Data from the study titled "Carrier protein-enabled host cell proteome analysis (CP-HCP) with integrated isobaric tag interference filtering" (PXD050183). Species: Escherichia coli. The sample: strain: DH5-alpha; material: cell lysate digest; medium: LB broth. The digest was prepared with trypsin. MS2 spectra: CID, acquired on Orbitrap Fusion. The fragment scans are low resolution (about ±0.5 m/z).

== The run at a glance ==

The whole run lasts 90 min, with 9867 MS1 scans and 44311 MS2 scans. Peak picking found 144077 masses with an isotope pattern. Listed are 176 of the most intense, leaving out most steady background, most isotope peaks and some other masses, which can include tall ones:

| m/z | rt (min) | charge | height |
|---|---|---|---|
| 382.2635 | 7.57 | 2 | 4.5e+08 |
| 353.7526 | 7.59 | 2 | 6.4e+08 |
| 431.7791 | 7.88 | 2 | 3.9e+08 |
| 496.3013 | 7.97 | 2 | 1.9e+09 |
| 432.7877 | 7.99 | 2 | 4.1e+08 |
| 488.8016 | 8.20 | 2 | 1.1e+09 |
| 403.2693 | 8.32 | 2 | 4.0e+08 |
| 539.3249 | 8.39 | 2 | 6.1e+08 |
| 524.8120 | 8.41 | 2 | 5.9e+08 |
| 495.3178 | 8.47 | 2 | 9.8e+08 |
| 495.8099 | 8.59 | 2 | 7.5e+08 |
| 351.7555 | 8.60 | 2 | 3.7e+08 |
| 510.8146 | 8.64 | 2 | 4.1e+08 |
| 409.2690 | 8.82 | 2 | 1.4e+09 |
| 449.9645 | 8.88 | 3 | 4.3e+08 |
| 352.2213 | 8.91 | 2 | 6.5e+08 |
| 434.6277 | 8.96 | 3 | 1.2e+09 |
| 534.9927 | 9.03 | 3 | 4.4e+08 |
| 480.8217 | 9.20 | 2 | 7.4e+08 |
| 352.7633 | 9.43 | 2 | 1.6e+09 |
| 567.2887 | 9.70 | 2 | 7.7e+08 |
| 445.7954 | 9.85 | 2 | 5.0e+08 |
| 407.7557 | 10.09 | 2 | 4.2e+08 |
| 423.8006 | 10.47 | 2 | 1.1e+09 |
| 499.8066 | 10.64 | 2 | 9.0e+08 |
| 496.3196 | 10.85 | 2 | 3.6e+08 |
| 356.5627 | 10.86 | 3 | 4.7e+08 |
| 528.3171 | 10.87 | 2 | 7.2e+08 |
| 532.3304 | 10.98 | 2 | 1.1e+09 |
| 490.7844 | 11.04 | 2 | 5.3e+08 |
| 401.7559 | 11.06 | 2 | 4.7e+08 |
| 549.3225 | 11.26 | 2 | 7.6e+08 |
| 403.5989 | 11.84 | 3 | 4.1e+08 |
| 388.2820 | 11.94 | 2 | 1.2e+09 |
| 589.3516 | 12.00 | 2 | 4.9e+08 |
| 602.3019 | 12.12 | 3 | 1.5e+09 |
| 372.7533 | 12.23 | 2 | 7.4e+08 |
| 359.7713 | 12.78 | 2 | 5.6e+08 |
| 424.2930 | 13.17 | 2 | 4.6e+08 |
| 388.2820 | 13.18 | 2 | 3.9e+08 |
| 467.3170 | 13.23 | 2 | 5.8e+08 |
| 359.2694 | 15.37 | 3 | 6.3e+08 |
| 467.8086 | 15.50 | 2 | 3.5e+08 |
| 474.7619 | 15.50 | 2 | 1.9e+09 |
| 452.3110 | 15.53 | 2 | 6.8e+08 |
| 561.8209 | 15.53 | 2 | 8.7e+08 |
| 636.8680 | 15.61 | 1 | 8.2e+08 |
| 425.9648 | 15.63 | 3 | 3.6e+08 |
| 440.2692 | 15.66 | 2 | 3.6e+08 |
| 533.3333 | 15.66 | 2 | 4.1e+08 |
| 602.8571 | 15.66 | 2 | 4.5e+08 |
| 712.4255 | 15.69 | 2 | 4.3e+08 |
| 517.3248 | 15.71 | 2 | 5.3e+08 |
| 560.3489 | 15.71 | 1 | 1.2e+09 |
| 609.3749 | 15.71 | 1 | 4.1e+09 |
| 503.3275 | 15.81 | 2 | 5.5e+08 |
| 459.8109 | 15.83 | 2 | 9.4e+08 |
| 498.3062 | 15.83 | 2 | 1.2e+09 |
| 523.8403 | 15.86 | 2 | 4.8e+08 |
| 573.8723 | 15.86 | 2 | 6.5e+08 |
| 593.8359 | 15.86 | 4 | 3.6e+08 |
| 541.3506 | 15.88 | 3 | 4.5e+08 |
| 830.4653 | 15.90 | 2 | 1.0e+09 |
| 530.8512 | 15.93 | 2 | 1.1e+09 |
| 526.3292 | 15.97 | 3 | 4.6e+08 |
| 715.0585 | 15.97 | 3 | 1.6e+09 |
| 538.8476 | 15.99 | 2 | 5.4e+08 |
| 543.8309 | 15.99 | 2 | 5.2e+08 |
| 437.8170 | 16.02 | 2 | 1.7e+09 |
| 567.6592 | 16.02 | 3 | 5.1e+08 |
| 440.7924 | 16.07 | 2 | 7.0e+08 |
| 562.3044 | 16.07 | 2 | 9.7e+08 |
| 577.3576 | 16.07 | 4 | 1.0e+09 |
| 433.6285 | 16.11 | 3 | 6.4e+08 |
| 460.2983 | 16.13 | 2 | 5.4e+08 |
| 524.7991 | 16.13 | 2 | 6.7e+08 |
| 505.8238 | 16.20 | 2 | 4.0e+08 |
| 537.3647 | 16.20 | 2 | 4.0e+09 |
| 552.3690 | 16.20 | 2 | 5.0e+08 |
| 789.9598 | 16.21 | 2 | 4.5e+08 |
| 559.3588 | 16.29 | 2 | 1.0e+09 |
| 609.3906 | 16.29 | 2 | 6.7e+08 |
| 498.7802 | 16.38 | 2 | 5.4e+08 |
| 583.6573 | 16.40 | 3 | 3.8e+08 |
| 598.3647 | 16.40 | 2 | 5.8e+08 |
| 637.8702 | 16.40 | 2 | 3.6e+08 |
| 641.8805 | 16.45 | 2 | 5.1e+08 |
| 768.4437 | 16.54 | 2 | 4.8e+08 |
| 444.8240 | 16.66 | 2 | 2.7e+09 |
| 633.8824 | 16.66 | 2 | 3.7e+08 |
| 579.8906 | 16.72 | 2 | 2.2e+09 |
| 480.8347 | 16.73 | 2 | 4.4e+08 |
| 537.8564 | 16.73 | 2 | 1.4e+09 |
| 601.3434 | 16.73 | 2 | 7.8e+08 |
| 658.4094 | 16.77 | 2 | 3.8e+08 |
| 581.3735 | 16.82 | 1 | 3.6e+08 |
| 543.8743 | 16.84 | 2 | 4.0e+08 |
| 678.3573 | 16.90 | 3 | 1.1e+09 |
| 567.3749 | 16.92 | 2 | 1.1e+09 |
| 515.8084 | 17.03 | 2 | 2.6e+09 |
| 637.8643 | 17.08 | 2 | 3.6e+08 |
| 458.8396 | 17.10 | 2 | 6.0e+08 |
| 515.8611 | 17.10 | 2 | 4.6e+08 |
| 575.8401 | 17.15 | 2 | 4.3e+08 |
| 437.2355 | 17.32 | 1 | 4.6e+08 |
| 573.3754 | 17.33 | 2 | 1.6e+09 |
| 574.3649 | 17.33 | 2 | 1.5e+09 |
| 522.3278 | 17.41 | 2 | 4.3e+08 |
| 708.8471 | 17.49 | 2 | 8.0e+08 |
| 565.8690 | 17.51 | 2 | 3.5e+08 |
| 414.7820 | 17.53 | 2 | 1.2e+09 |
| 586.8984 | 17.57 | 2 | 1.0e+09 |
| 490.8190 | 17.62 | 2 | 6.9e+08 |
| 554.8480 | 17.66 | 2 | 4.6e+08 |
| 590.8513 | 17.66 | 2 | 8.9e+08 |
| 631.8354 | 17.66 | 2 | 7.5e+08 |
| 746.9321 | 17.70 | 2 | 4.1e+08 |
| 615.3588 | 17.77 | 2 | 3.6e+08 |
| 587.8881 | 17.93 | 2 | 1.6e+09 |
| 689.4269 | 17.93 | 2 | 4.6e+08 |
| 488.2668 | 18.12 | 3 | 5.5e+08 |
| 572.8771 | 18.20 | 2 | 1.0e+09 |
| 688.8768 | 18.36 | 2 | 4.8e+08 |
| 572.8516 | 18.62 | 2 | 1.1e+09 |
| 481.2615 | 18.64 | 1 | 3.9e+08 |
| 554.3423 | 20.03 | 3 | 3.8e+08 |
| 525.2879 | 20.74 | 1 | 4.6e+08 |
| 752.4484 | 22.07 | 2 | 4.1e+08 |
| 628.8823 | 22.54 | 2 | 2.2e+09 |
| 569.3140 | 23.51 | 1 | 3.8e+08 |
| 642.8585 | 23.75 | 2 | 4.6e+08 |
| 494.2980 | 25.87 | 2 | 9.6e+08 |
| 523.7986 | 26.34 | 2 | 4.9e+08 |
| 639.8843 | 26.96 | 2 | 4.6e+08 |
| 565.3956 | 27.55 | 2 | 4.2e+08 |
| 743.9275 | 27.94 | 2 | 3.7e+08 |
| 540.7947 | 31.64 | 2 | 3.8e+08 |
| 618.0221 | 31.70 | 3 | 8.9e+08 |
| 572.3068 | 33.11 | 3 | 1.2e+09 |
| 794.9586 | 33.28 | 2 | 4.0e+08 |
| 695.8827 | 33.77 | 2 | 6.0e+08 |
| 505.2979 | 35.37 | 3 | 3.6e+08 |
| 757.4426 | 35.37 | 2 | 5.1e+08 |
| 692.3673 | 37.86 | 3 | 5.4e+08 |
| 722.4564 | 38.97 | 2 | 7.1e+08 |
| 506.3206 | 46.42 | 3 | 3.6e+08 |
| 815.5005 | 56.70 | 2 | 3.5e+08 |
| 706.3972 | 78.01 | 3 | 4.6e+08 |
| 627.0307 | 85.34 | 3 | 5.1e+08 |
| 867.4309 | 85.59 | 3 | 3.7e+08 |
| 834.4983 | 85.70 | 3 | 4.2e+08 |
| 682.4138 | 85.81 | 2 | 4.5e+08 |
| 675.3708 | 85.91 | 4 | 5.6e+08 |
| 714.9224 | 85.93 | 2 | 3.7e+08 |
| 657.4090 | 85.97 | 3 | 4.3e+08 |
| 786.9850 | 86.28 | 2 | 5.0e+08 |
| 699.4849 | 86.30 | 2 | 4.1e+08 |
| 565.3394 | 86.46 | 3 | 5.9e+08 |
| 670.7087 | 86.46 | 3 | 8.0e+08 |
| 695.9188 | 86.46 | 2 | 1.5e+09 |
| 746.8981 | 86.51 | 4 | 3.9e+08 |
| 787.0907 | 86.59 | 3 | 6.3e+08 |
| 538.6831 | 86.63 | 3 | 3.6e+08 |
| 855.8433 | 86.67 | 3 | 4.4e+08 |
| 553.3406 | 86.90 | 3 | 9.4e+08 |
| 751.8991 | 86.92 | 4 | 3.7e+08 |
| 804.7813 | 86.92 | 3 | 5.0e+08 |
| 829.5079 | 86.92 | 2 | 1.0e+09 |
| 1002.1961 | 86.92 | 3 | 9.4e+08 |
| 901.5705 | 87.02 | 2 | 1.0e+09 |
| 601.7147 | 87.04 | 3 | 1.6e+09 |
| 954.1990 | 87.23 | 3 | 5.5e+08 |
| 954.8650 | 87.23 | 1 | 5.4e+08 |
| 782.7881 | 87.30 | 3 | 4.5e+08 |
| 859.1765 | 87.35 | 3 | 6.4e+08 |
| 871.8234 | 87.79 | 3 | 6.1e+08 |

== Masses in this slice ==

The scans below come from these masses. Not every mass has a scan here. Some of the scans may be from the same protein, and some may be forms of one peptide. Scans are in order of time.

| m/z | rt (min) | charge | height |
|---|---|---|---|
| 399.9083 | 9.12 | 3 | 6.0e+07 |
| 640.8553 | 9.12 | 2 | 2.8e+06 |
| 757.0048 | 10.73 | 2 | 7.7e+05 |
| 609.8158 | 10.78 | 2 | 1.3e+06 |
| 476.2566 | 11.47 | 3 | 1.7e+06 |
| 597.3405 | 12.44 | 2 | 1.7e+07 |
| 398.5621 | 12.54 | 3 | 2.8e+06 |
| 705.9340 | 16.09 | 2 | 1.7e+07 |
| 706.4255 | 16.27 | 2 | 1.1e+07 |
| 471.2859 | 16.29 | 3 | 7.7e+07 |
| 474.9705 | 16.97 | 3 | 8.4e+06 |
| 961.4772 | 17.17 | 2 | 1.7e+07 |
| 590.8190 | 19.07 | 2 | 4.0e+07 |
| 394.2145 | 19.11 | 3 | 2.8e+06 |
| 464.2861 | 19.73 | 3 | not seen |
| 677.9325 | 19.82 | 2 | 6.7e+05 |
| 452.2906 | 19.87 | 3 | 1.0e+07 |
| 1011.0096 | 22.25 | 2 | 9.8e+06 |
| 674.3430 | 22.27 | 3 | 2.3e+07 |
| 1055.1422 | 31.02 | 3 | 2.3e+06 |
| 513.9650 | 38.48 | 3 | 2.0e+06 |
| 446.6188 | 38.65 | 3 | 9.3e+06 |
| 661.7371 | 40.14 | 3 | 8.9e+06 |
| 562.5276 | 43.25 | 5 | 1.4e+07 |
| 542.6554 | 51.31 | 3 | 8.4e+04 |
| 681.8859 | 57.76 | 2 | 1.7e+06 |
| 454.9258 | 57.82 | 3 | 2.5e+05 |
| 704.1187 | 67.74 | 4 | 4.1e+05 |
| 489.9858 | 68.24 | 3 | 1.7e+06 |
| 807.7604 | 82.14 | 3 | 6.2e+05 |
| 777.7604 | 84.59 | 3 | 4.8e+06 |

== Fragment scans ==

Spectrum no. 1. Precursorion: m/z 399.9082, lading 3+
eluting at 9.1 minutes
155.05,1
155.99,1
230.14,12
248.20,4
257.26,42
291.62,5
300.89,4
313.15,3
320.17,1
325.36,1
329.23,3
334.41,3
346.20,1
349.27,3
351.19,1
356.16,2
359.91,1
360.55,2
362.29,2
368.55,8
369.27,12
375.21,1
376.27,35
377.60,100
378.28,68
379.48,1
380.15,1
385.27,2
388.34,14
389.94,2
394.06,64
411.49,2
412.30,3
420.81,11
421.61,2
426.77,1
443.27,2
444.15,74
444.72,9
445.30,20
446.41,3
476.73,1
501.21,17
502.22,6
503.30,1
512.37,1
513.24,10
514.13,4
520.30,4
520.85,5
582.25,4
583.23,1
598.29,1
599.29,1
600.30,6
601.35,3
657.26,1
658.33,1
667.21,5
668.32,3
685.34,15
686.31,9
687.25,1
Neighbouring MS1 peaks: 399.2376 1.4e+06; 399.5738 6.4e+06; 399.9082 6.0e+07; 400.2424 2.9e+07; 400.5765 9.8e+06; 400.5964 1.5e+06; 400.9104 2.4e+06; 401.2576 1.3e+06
Labelled peaks: 377.60 y5 2+, 444.15 b2, 394.06 precursor-H2O 3+, 257.26 y2 2+, 376.27 y1, 501.21 b3, 685.34 b5, 513.24 y2, 600.30 y3, 502.22 b3 isotope, 514.13 y2 isotope, 582.25 y3-H2O, 349.27 y4 2+, 329.23 b1, 601.35 y3 isotope, 583.23 y3-H2O isotope
Peptide candidates:
* (+229.16)-VDGPSHK(+229.16): 0.99
From: Glyceraldehyde-3-phosphate dehydrogenase A (gapA, P0A9B4)

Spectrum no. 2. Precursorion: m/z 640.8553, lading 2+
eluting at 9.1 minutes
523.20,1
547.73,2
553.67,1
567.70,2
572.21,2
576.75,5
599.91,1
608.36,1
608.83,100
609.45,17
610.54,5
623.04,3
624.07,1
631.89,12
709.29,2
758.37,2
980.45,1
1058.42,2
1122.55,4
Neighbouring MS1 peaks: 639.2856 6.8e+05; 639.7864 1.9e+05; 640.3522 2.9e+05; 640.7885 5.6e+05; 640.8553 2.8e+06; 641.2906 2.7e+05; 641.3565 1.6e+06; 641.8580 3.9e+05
Labelled peaks: 631.89 precursor-H2O 2+, 572.21 b4, 758.37 b6, 523.20 y2
Peptide candidates:
* (+229.16)-AAAEGEM(+15.99)K(+229.16): 0.90
From: Glyceraldehyde-3-phosphate dehydrogenase A (gapA, P0A9B4)

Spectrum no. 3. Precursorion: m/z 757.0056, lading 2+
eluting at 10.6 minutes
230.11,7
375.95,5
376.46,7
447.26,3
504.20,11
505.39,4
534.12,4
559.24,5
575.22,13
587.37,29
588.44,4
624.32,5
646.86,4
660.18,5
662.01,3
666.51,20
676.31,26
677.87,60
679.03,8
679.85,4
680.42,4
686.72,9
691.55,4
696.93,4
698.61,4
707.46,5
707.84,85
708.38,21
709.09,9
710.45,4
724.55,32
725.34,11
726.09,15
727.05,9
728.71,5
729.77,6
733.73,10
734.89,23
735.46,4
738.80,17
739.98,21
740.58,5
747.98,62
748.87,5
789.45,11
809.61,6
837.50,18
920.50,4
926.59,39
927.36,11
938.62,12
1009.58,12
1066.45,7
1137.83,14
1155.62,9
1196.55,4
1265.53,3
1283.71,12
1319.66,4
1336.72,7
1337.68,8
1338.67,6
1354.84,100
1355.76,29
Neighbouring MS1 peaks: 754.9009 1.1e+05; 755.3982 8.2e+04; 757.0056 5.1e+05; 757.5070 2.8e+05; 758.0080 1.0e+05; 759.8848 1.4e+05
Labelled peaks: 747.98 precursor-H2O 2+, 926.59 y7, 724.55 b2, 587.37 b1, 676.31 y5, 837.50 b3, 1137.83 b7, 575.22 y4, 938.62 b4, 1009.58 b5, 504.20 y3, 789.45 y6, 376.46 y1, 1066.45 b6, 809.61 a3, 559.24 a1, 707.46 b2-NH3, 505.39 y3 isotope, 920.50 b4-H2O, 588.44 b1 isotope, 447.26 y2
Peptide candidates:
* (+229.16)-K(+229.16)HITAGAK(+229.16): 0.99
From: Glyceraldehyde-3-phosphate dehydrogenase A (gapA, P0A9B4)

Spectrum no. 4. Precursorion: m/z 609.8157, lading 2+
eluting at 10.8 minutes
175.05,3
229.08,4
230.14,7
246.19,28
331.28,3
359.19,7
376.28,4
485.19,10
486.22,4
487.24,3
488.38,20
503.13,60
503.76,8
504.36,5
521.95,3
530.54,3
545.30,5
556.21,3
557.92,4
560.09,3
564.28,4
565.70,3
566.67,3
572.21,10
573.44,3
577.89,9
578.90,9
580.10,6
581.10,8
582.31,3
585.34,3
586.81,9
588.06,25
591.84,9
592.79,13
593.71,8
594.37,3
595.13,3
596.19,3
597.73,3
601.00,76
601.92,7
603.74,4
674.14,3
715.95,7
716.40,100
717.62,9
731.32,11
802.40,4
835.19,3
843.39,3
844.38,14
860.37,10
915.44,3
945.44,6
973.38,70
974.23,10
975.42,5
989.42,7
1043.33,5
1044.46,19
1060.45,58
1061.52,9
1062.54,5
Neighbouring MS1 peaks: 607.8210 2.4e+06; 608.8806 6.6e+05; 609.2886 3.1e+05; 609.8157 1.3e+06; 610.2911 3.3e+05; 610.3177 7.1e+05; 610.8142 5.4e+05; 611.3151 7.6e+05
Labelled peaks: 716.40 b4, 601.00 precursor-H2O 2+, 973.38 b6, 503.13 y4, 246.19 y2, 488.38 b2, 1044.46 b7, 844.38 b5, 731.32 y6, 974.23 b6 isotope, 860.37 y7, 485.19 y4-H2O, 359.19 b1, 945.44 a6, 229.08 y2-NH3, 331.28 a1, 175.05 y1, 843.39 y7-NH3
Peptide candidates:
* (+229.16)-EELDQEAR: 0.99
From: Der GTPase-activating protein YihI (yihI, P0A8H6)

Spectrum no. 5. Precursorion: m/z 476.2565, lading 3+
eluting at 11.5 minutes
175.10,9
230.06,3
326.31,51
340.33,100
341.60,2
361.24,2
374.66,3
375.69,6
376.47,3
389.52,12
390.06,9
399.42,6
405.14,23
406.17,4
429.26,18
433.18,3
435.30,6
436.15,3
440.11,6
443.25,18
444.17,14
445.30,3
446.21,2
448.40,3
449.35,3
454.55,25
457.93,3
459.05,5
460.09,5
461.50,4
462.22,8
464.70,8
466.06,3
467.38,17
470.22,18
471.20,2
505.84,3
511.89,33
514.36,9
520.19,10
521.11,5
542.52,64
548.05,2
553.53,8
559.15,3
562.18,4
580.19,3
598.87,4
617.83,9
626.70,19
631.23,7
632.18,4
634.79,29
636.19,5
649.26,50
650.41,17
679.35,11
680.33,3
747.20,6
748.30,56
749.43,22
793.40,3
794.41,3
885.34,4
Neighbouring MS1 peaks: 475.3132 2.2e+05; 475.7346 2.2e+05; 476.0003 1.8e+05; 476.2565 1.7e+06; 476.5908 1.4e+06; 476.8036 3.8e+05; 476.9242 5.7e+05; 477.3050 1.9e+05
Labelled peaks: 340.33 b4 2+, 748.30 y6, 649.26 y5, 511.89 b7 2+, 454.55 b6 2+, 405.14 y3, 749.43 y6 isotope, 626.70 b9 2+, 470.22 precursor-H2O 3+, 443.25 y7 2+, 429.26 b2, 650.41 y5 isotope, 389.52 b5 2+, 679.35 b4, 520.19 y4, 175.10 y1, 617.83 b9-H2O 2+, 514.36 a3, 631.23 y5-H2O, 521.11 y4 isotope, 885.34 y7, 406.17 y3 isotope, 374.66 y6 2+, 680.33 b4 isotope
Peptide candidates:
* (+229.16)-AQIHVEDTER: 0.99
From: Pyrimidine-specific ribonucleoside hydrolase RihA (rihA, Q8XBL8)

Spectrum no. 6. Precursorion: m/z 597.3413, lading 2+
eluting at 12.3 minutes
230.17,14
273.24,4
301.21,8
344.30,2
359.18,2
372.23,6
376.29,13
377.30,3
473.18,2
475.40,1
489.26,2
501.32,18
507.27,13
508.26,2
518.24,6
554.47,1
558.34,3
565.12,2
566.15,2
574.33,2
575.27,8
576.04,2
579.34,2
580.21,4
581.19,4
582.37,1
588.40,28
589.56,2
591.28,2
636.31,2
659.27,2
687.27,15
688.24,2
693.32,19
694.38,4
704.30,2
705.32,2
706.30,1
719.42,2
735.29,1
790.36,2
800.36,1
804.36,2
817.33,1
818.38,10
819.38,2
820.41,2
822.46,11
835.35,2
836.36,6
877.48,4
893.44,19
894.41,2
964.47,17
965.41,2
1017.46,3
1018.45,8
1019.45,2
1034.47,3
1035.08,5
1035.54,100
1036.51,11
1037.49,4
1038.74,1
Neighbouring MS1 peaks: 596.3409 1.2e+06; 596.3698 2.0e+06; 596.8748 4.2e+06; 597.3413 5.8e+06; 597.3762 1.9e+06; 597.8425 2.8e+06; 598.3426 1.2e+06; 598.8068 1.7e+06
Labelled peaks: 588.40 precursor-H2O 2+, 693.32 y4, 893.44 y6, 501.32 b3, 687.27 b5, 507.27 y2, 376.29 y1, 822.46 y5, 818.38 b6, 301.21 b1, 372.23 b2, 273.24 a1, 694.38 y4 isotope, 558.34 b4, 377.30 y1 isotope, 636.31 y3, 688.24 b5 isotope, 508.26 y2 isotope, 804.36 y5-H2O, 894.41 y6 isotope, 819.38 b6 isotope
Peptide candidates:
* (+229.16)-AAEGEMK(+229.16): 0.99
From: Glyceraldehyde-3-phosphate dehydrogenase A (gapA, P0A9B4)

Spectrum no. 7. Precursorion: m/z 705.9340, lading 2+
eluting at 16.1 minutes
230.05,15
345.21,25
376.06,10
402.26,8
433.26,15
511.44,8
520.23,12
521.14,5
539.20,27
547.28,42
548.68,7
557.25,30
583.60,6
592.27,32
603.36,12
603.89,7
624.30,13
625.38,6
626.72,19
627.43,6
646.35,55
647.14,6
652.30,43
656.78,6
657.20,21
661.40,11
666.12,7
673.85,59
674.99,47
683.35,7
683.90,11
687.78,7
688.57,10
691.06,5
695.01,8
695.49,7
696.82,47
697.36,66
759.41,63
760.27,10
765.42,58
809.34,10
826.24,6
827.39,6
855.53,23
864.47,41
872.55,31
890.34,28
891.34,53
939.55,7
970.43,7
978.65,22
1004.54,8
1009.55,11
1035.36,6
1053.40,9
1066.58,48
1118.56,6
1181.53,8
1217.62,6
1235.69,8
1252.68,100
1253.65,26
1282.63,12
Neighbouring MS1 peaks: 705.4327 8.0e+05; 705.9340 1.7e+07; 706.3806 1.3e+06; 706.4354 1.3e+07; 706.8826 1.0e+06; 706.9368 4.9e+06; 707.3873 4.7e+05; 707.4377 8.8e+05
Labelled peaks: 697.36 precursor-H2O 2+, 759.41 y5, 765.42 b5, 646.35 y4, 1066.58 y8, 652.30 b4, 547.28 y3, 864.47 b6, 872.55 y6, 539.20 b3, 345.21 b1, 855.53 y6-NH3, 978.65 b7, 433.26 y2, 624.30 a4, 1009.55 y7, 760.27 y5 isotope, 402.26 b2
Peptide candidates:
* (+229.16)-DGHLIVNGK(+229.16): 0.99
From: Glyceraldehyde-3-phosphate dehydrogenase A (gapA, P0A9B4)

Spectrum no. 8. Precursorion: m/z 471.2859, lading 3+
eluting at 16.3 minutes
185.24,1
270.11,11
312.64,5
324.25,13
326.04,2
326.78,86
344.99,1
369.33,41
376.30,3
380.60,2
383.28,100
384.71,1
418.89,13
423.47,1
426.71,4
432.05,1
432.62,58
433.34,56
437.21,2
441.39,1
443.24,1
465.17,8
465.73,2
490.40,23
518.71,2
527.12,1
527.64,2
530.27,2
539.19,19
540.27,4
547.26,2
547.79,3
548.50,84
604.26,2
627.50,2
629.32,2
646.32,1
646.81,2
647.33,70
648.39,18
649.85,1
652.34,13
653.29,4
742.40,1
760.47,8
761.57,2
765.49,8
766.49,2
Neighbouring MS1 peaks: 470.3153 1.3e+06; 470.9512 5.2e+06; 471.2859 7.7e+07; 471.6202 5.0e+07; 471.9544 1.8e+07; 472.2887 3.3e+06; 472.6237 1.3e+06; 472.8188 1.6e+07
Relative to scan 7, the neutral mass is about 0.98 Da heavier. Shared peaks include scan 7's b3, b4, b5 and y2.
Labelled peaks: 383.28 b5 2+, 326.78 b4 2+, 548.50 y3, 647.33 y4, 432.62 b6 2+, 433.34 y2, 490.40 b7 2+, 539.19 b3, 648.39 y4 isotope, 652.34 b4, 324.25 y4 2+, 270.11 b3 2+, 765.49 b5, 760.47 y5, 653.29 b4 isotope, 540.27 b3 isotope, 376.30 y1, 380.60 y5 2+, 518.71 b8 2+, 761.57 y5 isotope, 766.49 b5 isotope
Peptide candidates:
* (+229.16)-DGHLIVN(+0.98)GK(+229.16): 0.99
From: Glyceraldehyde-3-phosphate dehydrogenase A (gapA, P0A9B4)

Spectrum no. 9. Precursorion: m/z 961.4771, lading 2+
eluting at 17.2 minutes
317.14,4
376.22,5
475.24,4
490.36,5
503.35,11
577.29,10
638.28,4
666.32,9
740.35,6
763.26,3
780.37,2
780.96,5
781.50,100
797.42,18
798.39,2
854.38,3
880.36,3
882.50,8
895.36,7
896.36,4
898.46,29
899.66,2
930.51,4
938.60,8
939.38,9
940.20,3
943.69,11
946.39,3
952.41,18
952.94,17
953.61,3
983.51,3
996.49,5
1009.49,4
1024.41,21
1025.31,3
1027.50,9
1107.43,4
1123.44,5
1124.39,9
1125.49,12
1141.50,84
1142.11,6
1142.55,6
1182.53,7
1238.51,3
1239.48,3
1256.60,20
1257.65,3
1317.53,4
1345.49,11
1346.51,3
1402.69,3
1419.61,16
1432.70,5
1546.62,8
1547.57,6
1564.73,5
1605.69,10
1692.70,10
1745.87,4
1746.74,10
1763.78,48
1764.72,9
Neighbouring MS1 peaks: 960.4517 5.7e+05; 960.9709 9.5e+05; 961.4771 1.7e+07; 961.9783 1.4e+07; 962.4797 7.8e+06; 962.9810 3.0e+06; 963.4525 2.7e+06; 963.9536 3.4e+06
Labelled peaks: 781.50 b4, 1141.50 y8, 898.46 y6, 1024.41 b6, 1256.60 y9, 952.41 precursor-H2O 2+, 797.42 y5, 1419.61 y10, 1125.49 b7, 1345.49 b9, 503.35 b2, 1605.69 y11, 577.29 y3, 1027.50 y7, 666.32 b3, 1546.62 b11, 1182.53 b8, 895.36 b5, 740.35 y4, 1547.57 b11 isotope, 490.36 y2, 376.22 y1, 1432.70 b10, 1123.44 y8-H2O, 996.49 a6, 1009.49 y7-H2O, 1317.53 a9, 896.36 b5 isotope, 1107.43 b7-H2O, 317.14 b1, 638.28 a3, 475.24 a2, 1346.51 b9 isotope, 1402.69 y10-NH3, 1238.51 y9-H2O, 1257.65 y9 isotope, 880.36 y6-H2O, 763.26 b4-H2O, 1025.31 b6 isotope, 780.37 y5-NH3, 798.39 y5 isotope, 899.66 y6 isotope
Peptide candidates:
* (+229.16)-SWYDNETGYSNK(+229.16): 0.99
From: Glyceraldehyde-3-phosphate dehydrogenase A (gapA, P0A9B4)

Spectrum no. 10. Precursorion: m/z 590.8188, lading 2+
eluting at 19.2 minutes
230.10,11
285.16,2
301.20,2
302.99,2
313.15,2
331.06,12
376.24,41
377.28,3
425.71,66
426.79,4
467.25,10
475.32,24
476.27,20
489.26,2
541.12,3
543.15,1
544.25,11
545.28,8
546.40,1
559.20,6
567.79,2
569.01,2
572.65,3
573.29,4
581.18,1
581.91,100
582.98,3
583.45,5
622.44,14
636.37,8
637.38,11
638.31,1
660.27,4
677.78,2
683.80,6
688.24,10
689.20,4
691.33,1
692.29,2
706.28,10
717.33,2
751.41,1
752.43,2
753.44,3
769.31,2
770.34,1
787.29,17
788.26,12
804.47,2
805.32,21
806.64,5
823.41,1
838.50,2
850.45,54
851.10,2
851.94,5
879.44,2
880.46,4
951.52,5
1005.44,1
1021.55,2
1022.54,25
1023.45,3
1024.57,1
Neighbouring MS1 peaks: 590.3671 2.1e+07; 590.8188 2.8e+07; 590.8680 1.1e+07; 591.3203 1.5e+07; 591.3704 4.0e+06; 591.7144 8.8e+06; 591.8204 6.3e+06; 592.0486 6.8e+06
Labelled peaks: 581.91 precursor-H2O 2+, 425.71 y5 2+, 850.45 y5, 376.24 y1, 475.32 y2, 805.32 b7, 787.29 b7-H2O, 622.44 y3, 331.06 b3, 230.10 b2, 688.24 b6-H2O, 706.28 b6, 467.25 y6-H2O 2+, 559.20 b5, 951.52 y6, 753.44 y4, 541.12 b5-H2O
Peptide candidates:
* DNTPMFVK(+229.16): 0.99
From: Glyceraldehyde-3-phosphate dehydrogenase A (gapA, P0A9B4)

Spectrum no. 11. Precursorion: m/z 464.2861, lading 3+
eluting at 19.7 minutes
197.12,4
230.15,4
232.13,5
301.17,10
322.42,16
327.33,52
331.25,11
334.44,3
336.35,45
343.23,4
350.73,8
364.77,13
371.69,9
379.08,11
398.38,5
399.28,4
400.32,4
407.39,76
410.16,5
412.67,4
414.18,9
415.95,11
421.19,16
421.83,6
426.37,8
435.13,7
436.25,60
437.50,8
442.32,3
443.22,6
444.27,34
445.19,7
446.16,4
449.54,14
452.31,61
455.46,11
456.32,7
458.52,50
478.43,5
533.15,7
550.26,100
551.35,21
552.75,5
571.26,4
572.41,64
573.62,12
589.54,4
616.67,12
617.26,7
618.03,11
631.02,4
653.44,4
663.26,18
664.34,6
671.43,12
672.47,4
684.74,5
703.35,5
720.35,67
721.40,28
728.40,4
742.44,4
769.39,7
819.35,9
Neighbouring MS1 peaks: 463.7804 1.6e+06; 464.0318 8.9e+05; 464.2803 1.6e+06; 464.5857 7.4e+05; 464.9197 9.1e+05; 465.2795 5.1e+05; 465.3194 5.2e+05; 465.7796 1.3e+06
Labelled peaks: 550.26 y5, 720.35 y7, 572.41 b3, 436.25 y4, 458.52 precursor-H2O 3+, 336.35 b4 2+, 721.40 y7 isotope, 551.35 y5 isotope, 663.26 y6, 421.19 b6 2+, 364.77 b5 2+, 671.43 b4, 379.08 y3, 819.35 y8, 664.34 y6 isotope, 703.35 y7-NH3, 478.43 b7 2+, 232.13 y2, 410.16 y8 2+, 728.40 b5, 197.12 b2-H2O, 672.47 b4 isotope, 653.44 b4-H2O
Peptide candidates:
* TIK(+229.16)VGINGFGR: 0.99
From: Glyceraldehyde-3-phosphate dehydrogenase A (gapA, P0A9B4)

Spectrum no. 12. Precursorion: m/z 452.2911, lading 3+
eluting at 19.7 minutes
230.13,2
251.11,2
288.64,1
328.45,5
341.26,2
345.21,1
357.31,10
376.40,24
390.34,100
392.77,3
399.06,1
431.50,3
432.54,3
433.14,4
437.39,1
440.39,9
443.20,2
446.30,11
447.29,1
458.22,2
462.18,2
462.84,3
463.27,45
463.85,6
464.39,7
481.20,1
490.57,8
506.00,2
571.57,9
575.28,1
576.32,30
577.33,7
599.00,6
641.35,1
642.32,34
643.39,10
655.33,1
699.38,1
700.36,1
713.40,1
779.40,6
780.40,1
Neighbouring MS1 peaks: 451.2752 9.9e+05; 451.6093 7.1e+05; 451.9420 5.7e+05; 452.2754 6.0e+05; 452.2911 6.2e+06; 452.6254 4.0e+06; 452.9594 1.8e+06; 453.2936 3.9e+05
Labelled peaks: 390.34 b5 2+, 463.27 y2, 642.32 b4, 576.32 y3, 376.40 y1, 357.31 y4 2+, 643.39 b4 isotope, 440.39 y6-H2O 2+, 577.33 y3 isotope, 779.40 b5, 392.77 y5 2+, 506.00 y7 2+, 780.40 b5 isotope, 713.40 y4
Peptide candidates:
* (+229.16)-DLIAHISK(+229.16): 0.99
From: Glyceraldehyde-3-phosphate dehydrogenase A (gapA, P0A9B4)

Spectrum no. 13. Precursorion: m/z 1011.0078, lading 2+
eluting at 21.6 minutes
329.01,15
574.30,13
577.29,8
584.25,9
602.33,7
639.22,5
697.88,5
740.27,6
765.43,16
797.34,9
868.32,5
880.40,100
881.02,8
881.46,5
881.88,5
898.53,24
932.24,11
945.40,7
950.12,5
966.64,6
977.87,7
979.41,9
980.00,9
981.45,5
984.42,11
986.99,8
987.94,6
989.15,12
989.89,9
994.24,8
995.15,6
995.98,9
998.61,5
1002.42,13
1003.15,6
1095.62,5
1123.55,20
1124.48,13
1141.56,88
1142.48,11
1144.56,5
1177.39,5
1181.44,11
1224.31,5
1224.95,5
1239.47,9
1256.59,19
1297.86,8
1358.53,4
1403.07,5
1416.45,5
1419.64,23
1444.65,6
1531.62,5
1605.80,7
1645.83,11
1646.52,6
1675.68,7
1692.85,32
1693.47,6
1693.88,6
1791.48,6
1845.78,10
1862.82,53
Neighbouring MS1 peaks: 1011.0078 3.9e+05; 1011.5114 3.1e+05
Compared with scan 9, this peptide measures about 99.06 Da heavier. Recurring here: scan 9's y3, y4, y5, y6, y8, y9, y10 and y11. Moved by the same mass: scan 9's b2 to 602.33 (b3 here), b3 to 765.43 (b4 here), b4 to 880.40 (b5 here), b6 to 1123.55 (b7 here), b9 to 1444.65 (b10 here).
Labelled peaks: 880.40 b5, 1141.56 y8, 1692.85 y12, 898.53 y6, 1419.64 y10, 1123.55 b7, 1256.59 y9, 765.43 b4, 574.30 a3, 1124.48 b7 isotope, 1645.83 b12, 1142.48 y8 isotope, 1239.47 y9-NH3, 797.34 y5, 584.25 b3-H2O, 577.29 y3, 1675.68 y12-NH3, 602.33 b3, 1605.80 y11, 740.27 y4, 1444.65 b10, 1531.62 b11, 1095.62 a7
Peptide candidates:
* (+229.16)-VSWYDNETGYSNK(+229.16): 0.99
From: Glyceraldehyde-3-phosphate dehydrogenase A (gapA, P0A9B4)

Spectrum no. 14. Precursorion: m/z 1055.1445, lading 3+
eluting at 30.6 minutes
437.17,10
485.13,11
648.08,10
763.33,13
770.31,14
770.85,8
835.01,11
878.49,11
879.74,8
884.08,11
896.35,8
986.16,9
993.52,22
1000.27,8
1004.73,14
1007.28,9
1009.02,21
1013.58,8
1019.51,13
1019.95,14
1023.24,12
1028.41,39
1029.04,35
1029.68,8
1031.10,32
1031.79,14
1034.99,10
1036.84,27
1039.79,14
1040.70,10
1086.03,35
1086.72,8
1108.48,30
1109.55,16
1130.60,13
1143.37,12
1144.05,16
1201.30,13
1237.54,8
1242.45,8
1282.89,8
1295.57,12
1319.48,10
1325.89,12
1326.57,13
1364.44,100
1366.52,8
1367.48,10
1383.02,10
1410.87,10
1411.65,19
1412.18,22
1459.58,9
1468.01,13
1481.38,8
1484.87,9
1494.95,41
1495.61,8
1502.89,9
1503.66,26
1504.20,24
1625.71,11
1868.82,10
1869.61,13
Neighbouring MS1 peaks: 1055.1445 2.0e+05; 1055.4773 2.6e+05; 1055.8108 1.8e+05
Labelled peaks: 1364.44 b19 2+, 1494.95 b21 2+, 1028.41 y14 2+, 1086.03 y15 2+, 1108.48 b8, 993.52 b7, 1109.55 b8 isotope, 770.31 y10 2+, 1201.30 y17 2+, 763.33 b5, 1019.51 y14-H2O 2+, 1325.89 y19 2+, 1295.57 y8, 1143.37 y16 2+, 878.49 b6, 835.01 y11 2+, 1383.02 y20 2+, 437.17 y3, 1410.87 y9 or y21 2+, 1868.82 b14, 1366.52 b10, 1237.54 b9, 1495.61 b11, 1242.45 b17 2+, 1282.89 y18 2+
Peptide candidates:
* (+229.16)-LGLSYDDDEEEEEDEK(+229.16)QEDMMR: 0.99
From: Der GTPase-activating protein YihI (yihI, P0A8H6)

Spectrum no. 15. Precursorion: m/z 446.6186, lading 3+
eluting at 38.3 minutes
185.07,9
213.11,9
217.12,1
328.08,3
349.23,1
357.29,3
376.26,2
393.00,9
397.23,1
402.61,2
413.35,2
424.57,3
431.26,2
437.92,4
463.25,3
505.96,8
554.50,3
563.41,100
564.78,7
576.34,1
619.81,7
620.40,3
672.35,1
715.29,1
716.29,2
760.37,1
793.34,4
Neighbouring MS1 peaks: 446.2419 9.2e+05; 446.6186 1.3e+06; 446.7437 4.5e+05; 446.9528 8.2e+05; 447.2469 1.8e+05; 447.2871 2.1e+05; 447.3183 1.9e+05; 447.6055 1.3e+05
Compared with scan 12, the neutral mass is about 17.02 Da lighter. The peaks in common include that scan's y1, y2, y4 2+, y5 2+ and y7 2+.
Labelled peaks: 563.41 y8 2+, 185.07 a2, 213.11 b2, 393.00 y5 2+, 505.96 y7 2+, 619.81 y9 2+, 463.25 y2, 328.08 b3, 357.29 y4 2+, 376.26 y1
Peptide candidates:
* VLDLIAHISK(+229.16): 0.99
From: Glyceraldehyde-3-phosphate dehydrogenase A (gapA, P0A9B4)

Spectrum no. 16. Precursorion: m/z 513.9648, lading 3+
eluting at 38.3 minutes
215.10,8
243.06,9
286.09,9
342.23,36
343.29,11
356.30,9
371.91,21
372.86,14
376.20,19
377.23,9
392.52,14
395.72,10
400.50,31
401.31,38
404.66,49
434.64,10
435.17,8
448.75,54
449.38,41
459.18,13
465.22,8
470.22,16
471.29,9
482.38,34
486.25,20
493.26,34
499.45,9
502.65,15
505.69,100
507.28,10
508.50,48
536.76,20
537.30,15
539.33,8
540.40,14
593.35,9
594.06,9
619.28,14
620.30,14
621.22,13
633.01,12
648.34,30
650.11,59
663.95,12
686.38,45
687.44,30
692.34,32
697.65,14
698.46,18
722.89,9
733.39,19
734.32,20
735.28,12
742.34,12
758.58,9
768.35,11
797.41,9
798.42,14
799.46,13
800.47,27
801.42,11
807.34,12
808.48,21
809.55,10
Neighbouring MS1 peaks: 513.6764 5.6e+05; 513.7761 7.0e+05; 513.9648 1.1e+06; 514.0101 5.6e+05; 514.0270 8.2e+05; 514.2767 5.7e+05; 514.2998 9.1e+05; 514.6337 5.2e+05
Labelled peaks: -
Peptide candidates: unknown

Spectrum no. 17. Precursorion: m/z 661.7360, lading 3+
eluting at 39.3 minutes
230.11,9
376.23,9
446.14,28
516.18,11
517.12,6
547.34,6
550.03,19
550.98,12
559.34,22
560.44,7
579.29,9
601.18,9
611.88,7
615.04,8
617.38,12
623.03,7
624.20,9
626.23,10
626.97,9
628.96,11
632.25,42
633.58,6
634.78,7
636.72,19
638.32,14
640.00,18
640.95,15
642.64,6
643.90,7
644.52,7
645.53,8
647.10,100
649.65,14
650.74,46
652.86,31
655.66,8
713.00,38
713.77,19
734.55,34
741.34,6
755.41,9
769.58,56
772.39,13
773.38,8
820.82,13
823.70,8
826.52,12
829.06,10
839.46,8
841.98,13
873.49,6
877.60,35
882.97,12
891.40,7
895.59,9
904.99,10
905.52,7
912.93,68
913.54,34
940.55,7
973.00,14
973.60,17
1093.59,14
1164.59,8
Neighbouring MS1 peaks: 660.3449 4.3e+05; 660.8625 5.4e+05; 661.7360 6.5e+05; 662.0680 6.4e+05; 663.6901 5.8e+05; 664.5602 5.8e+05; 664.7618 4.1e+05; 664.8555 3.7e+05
Labelled peaks: 769.58 y13 2+, 713.00 y12 2+, 734.55 b11 2+, 446.14 b2, 559.34 b3, 638.32 b4-H2O, 826.52 b6, 516.18 y4, 904.99 b14 2+, 755.41 b5, 579.29 y9 2+, 615.04 y10 2+, 839.46 b13 2+, 940.55 b8, 560.44 b3 isotope, 873.49 y5
Peptide candidates:
* (+229.16)-TDIPVAGGAVK(+229.16)PLMR: 0.99
From: Pyrimidine-specific ribonucleoside hydrolase RihA (rihA, Q8XBL8)

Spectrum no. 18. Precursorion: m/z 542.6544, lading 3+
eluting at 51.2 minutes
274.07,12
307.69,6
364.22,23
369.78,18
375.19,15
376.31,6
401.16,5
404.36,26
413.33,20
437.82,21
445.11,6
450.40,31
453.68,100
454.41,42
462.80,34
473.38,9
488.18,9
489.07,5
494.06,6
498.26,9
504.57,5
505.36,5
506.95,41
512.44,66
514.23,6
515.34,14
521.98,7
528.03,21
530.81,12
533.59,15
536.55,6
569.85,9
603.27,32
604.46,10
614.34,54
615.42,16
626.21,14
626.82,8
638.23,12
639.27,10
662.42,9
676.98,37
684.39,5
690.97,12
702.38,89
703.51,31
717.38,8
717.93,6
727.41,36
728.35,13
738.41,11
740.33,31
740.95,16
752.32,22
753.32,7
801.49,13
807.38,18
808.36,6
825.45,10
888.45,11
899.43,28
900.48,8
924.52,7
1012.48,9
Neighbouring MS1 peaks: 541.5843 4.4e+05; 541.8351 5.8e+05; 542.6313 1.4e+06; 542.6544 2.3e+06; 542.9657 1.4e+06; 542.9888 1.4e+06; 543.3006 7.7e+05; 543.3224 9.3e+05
Labelled peaks: 453.68 b7-H2O 2+, 702.38 y6, 512.44 b8 2+, 676.98 b11 2+, 462.80 b7 2+, 603.27 y5, 703.51 y6 isotope, 404.36 b6-H2O 2+, 413.33 b6 2+, 375.19 y3, 801.49 y7, 274.07 y2, 888.45 y8, 738.41 b5, 604.46 y5 isotope, 825.45 b6, 569.85 b9 2+, 488.18 y4, 717.38 b12-H2O 2+, 924.52 b7, 445.11 y8 2+, 401.16 y7 2+, 684.39 y6-H2O
Peptide candidates:
* (+229.16)-PTPNVSVVDLTVR: 0.99
From: Glyceraldehyde-3-phosphate dehydrogenase A (gapA, P0A9B4)

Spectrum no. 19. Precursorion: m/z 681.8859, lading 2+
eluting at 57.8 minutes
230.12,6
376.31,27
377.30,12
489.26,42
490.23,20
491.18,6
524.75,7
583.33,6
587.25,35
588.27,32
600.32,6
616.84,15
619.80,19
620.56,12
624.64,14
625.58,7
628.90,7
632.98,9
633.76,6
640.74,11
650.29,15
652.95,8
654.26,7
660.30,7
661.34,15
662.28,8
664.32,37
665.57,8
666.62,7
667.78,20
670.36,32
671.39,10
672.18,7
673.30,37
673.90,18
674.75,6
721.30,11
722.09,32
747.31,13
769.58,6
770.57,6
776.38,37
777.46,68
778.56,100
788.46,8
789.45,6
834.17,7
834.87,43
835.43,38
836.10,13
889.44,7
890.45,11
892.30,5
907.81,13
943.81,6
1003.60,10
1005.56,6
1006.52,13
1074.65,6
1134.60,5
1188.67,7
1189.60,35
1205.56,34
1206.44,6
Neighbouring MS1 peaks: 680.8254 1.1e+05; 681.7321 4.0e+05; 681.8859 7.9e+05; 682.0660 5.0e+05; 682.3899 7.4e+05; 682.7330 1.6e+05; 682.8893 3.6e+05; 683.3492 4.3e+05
Labelled peaks: 673.30 precursor-H2O 2+, 776.38 b5, 587.25 y5, 661.34 b4, 662.28 b4 isotope, 889.44 b6, 1188.67 b9, 1005.56 y9
Peptide candidates:
* (+229.16)-QGFVDLLADR: 0.90
From: Pyrimidine-specific ribonucleoside hydrolase RihA (rihA, Q8XBL8)

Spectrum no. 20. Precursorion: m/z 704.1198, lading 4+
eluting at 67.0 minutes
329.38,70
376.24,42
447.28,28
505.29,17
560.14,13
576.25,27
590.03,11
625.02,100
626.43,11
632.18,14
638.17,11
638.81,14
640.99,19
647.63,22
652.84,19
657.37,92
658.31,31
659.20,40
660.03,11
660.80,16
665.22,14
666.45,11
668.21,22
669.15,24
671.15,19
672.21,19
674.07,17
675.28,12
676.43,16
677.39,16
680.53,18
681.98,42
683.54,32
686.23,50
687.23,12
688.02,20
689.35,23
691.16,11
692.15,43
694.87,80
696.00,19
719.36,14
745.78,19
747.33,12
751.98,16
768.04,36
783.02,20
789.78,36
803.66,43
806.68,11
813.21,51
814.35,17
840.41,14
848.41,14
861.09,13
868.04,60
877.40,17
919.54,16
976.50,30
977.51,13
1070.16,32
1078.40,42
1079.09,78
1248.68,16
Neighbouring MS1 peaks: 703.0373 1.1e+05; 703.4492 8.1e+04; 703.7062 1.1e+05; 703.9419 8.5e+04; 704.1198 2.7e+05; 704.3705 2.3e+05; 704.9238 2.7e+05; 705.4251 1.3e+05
Labelled peaks: 657.37 y4, 329.38 y4 2+, 376.24 y1, 1078.40 b18 2+, 658.31 y4 isotope, 976.50 b7, 447.28 y2, 668.21 b11 2+, 783.02 y12 2+, 877.40 b6, 1248.68 b10, 840.41 b14-H2O 2+, 977.51 b7 isotope, 747.33 b5-NH3
Peptide candidates:
* (+229.16)-YAGQDIVSNASC(+57.02)TTNC(+57.02)LAPLAK(+229.16) isolated at M+1: 0.85
From: Glyceraldehyde-3-phosphate dehydrogenase A (gapA, P0A9B4)

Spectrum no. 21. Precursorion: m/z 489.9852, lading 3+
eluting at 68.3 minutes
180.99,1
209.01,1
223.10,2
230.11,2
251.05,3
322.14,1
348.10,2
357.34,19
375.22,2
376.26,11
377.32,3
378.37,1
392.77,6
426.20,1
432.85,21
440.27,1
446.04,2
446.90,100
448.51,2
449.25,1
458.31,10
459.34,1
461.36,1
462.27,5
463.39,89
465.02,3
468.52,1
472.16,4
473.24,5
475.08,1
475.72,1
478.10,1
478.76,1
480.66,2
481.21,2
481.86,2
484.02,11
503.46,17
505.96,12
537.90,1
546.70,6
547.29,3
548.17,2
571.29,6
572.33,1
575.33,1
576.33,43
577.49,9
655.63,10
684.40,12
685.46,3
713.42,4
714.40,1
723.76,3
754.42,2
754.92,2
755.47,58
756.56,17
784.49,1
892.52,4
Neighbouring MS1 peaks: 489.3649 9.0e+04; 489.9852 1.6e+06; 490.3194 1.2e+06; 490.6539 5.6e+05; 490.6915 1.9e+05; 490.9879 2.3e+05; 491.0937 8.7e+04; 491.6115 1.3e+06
Compared with scan 12, this peptide measures about 113.08 Da heavier. The peaks in common include scan 12's y1, y2, y3, y4, y4 2+, y5 2+ and y7 2+. Moved by the same mass, divided by the ion's charge: that scan's b4 to 755.47 (b5 here), b5 to 892.52 (b6 here), b5 2+ to 446.90 (b6 2+ here).
Labelled peaks: 446.90 b6 2+, 463.39 y2, 755.47 b5, 576.33 y3, 357.34 y4 2+, 756.56 b5 isotope, 503.46 b7 2+, 505.96 y7 2+, 684.40 b4, 376.26 y1, 484.02 precursor-H2O 3+, 458.31 b2, 577.49 y3 isotope, 571.29 b3, 392.77 y5 2+, 713.42 y4, 892.52 b6, 685.46 b4 isotope, 377.32 y1 isotope, 547.29 b8 2+, 459.34 b2 isotope, 572.33 b3 isotope, 784.49 y5, 714.40 y4 isotope
Peptide candidates:
* (+229.16)-LDLIAHISK(+229.16): 0.99
From: Glyceraldehyde-3-phosphate dehydrogenase A (gapA, P0A9B4)

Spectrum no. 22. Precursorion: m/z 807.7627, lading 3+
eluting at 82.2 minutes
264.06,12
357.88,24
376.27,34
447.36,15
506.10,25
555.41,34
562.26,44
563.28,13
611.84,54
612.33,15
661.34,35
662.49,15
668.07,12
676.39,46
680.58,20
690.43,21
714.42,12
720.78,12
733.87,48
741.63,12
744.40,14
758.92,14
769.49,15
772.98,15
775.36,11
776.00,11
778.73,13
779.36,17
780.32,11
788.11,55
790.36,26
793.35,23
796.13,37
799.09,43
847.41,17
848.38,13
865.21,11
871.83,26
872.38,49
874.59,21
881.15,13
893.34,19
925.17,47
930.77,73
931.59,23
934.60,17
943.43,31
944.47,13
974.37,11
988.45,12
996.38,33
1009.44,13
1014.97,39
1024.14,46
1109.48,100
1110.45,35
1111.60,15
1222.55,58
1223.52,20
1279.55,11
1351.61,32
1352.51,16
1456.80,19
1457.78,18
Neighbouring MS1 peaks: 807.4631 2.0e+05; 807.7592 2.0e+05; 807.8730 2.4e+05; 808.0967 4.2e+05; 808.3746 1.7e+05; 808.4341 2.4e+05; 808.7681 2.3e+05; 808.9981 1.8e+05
Labelled peaks: 930.77 b15 2+, 788.11 b13 2+, 562.26 y3, 796.13 y12 2+, 661.34 y4, 376.27 y1, 943.43 b7, 871.83 b14-H2O 2+, 680.58 b11 2+, 847.41 y5, 934.60 y6, 447.36 y2, 662.49 y4 isotope, 744.40 b12 2+, 881.15 b14 2+, 563.28 y3 isotope, 944.47 b7 isotope, 988.45 b16 2+
Peptide candidates:
* (+229.16)-LEAGETLSAEEQSWVDAK(+229.16): 0.90
From: Der GTPase-activating protein YihI (yihI, P0A8H6)

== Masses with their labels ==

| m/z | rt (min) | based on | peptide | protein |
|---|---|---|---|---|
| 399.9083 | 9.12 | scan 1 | (+229.16)-VDGPSHK(+229.16) | gapA |
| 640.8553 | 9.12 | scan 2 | (+229.16)-AAAEGEM(+15.99)K(+229.16) | gapA |
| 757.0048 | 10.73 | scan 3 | (+229.16)-K(+229.16)HITAGAK(+229.16) | gapA |
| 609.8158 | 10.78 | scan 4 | (+229.16)-EELDQEAR | yihI |
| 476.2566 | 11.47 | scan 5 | (+229.16)-AQIHVEDTER | rihA |
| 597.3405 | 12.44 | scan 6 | (+229.16)-AAEGEMK(+229.16) | gapA |
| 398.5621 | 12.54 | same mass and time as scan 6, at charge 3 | (+229.16)-AAEGEMK(+229.16) | gapA |
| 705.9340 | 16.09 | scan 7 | (+229.16)-DGHLIVNGK(+229.16) | gapA |
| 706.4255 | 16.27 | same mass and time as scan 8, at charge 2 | (+229.16)-DGHLIVN(+0.98)GK(+229.16) | gapA |
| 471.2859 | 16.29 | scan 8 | (+229.16)-DGHLIVN(+0.98)GK(+229.16) | gapA |
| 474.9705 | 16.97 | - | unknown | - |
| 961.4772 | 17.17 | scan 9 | (+229.16)-SWYDNETGYSNK(+229.16) | gapA |
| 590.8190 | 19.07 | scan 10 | DNTPMFVK(+229.16) | gapA |
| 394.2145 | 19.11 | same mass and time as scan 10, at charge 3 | DNTPMFVK(+229.16) | gapA |
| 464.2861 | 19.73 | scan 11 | TIK(+229.16)VGINGFGR | gapA |
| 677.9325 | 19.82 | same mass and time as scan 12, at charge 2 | (+229.16)-DLIAHISK(+229.16) | gapA |
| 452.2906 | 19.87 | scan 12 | (+229.16)-DLIAHISK(+229.16) | gapA |
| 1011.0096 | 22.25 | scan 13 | (+229.16)-VSWYDNETGYSNK(+229.16) | gapA |
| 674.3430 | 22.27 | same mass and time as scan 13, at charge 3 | (+229.16)-VSWYDNETGYSNK(+229.16) | gapA |
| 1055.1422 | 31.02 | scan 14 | (+229.16)-LGLSYDDDEEEEEDEK(+229.16)QEDMMR | yihI |
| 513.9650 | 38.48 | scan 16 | unknown | - |
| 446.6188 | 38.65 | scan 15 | VLDLIAHISK(+229.16) | gapA |
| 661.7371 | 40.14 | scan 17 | (+229.16)-TDIPVAGGAVK(+229.16)PLMR | rihA |
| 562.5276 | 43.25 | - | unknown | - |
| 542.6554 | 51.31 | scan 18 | (+229.16)-PTPNVSVVDLTVR | gapA |
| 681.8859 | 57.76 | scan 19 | (+229.16)-QGFVDLLADR | rihA |
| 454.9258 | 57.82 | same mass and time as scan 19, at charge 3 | (+229.16)-QGFVDLLADR | rihA |
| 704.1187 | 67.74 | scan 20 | (+229.16)-YAGQDIVSNASC(+57.02)TTNC(+57.02)LAPLAK(+229.16) isolated at M+1 | gapA |
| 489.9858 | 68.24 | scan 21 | (+229.16)-LDLIAHISK(+229.16) | gapA |
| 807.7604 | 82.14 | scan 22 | (+229.16)-LEAGETLSAEEQSWVDAK(+229.16) | yihI |
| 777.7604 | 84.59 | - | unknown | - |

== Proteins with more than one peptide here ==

- Scans 1, 2, 3, 6, 7, 8, 9, 10, 11, 12, 13, 15, 18, 20 and 21: 14 peptides of Glyceraldehyde-3-phosphate dehydrogenase A (gapA, P0A9B4). These scans cover residues 2-12, 62-70, 108-115, 125-132, 139-160, 186-192, 234-246, 262-269 and 309-331 of its 331 residues.
- Scans 4, 14 and 22: 3 peptides of Der GTPase-activating protein YihI (yihI, P0A8H6). These scans cover residues 22-29, 115-132 and 143-164 of its 169 residues.
- Scans 5, 17 and 19: 3 peptides of Pyrimidine-specific ribonucleoside hydrolase RihA (rihA, Q8XBL8). These scans cover residues 59-73, 195-204 and 297-306 of its 311 residues.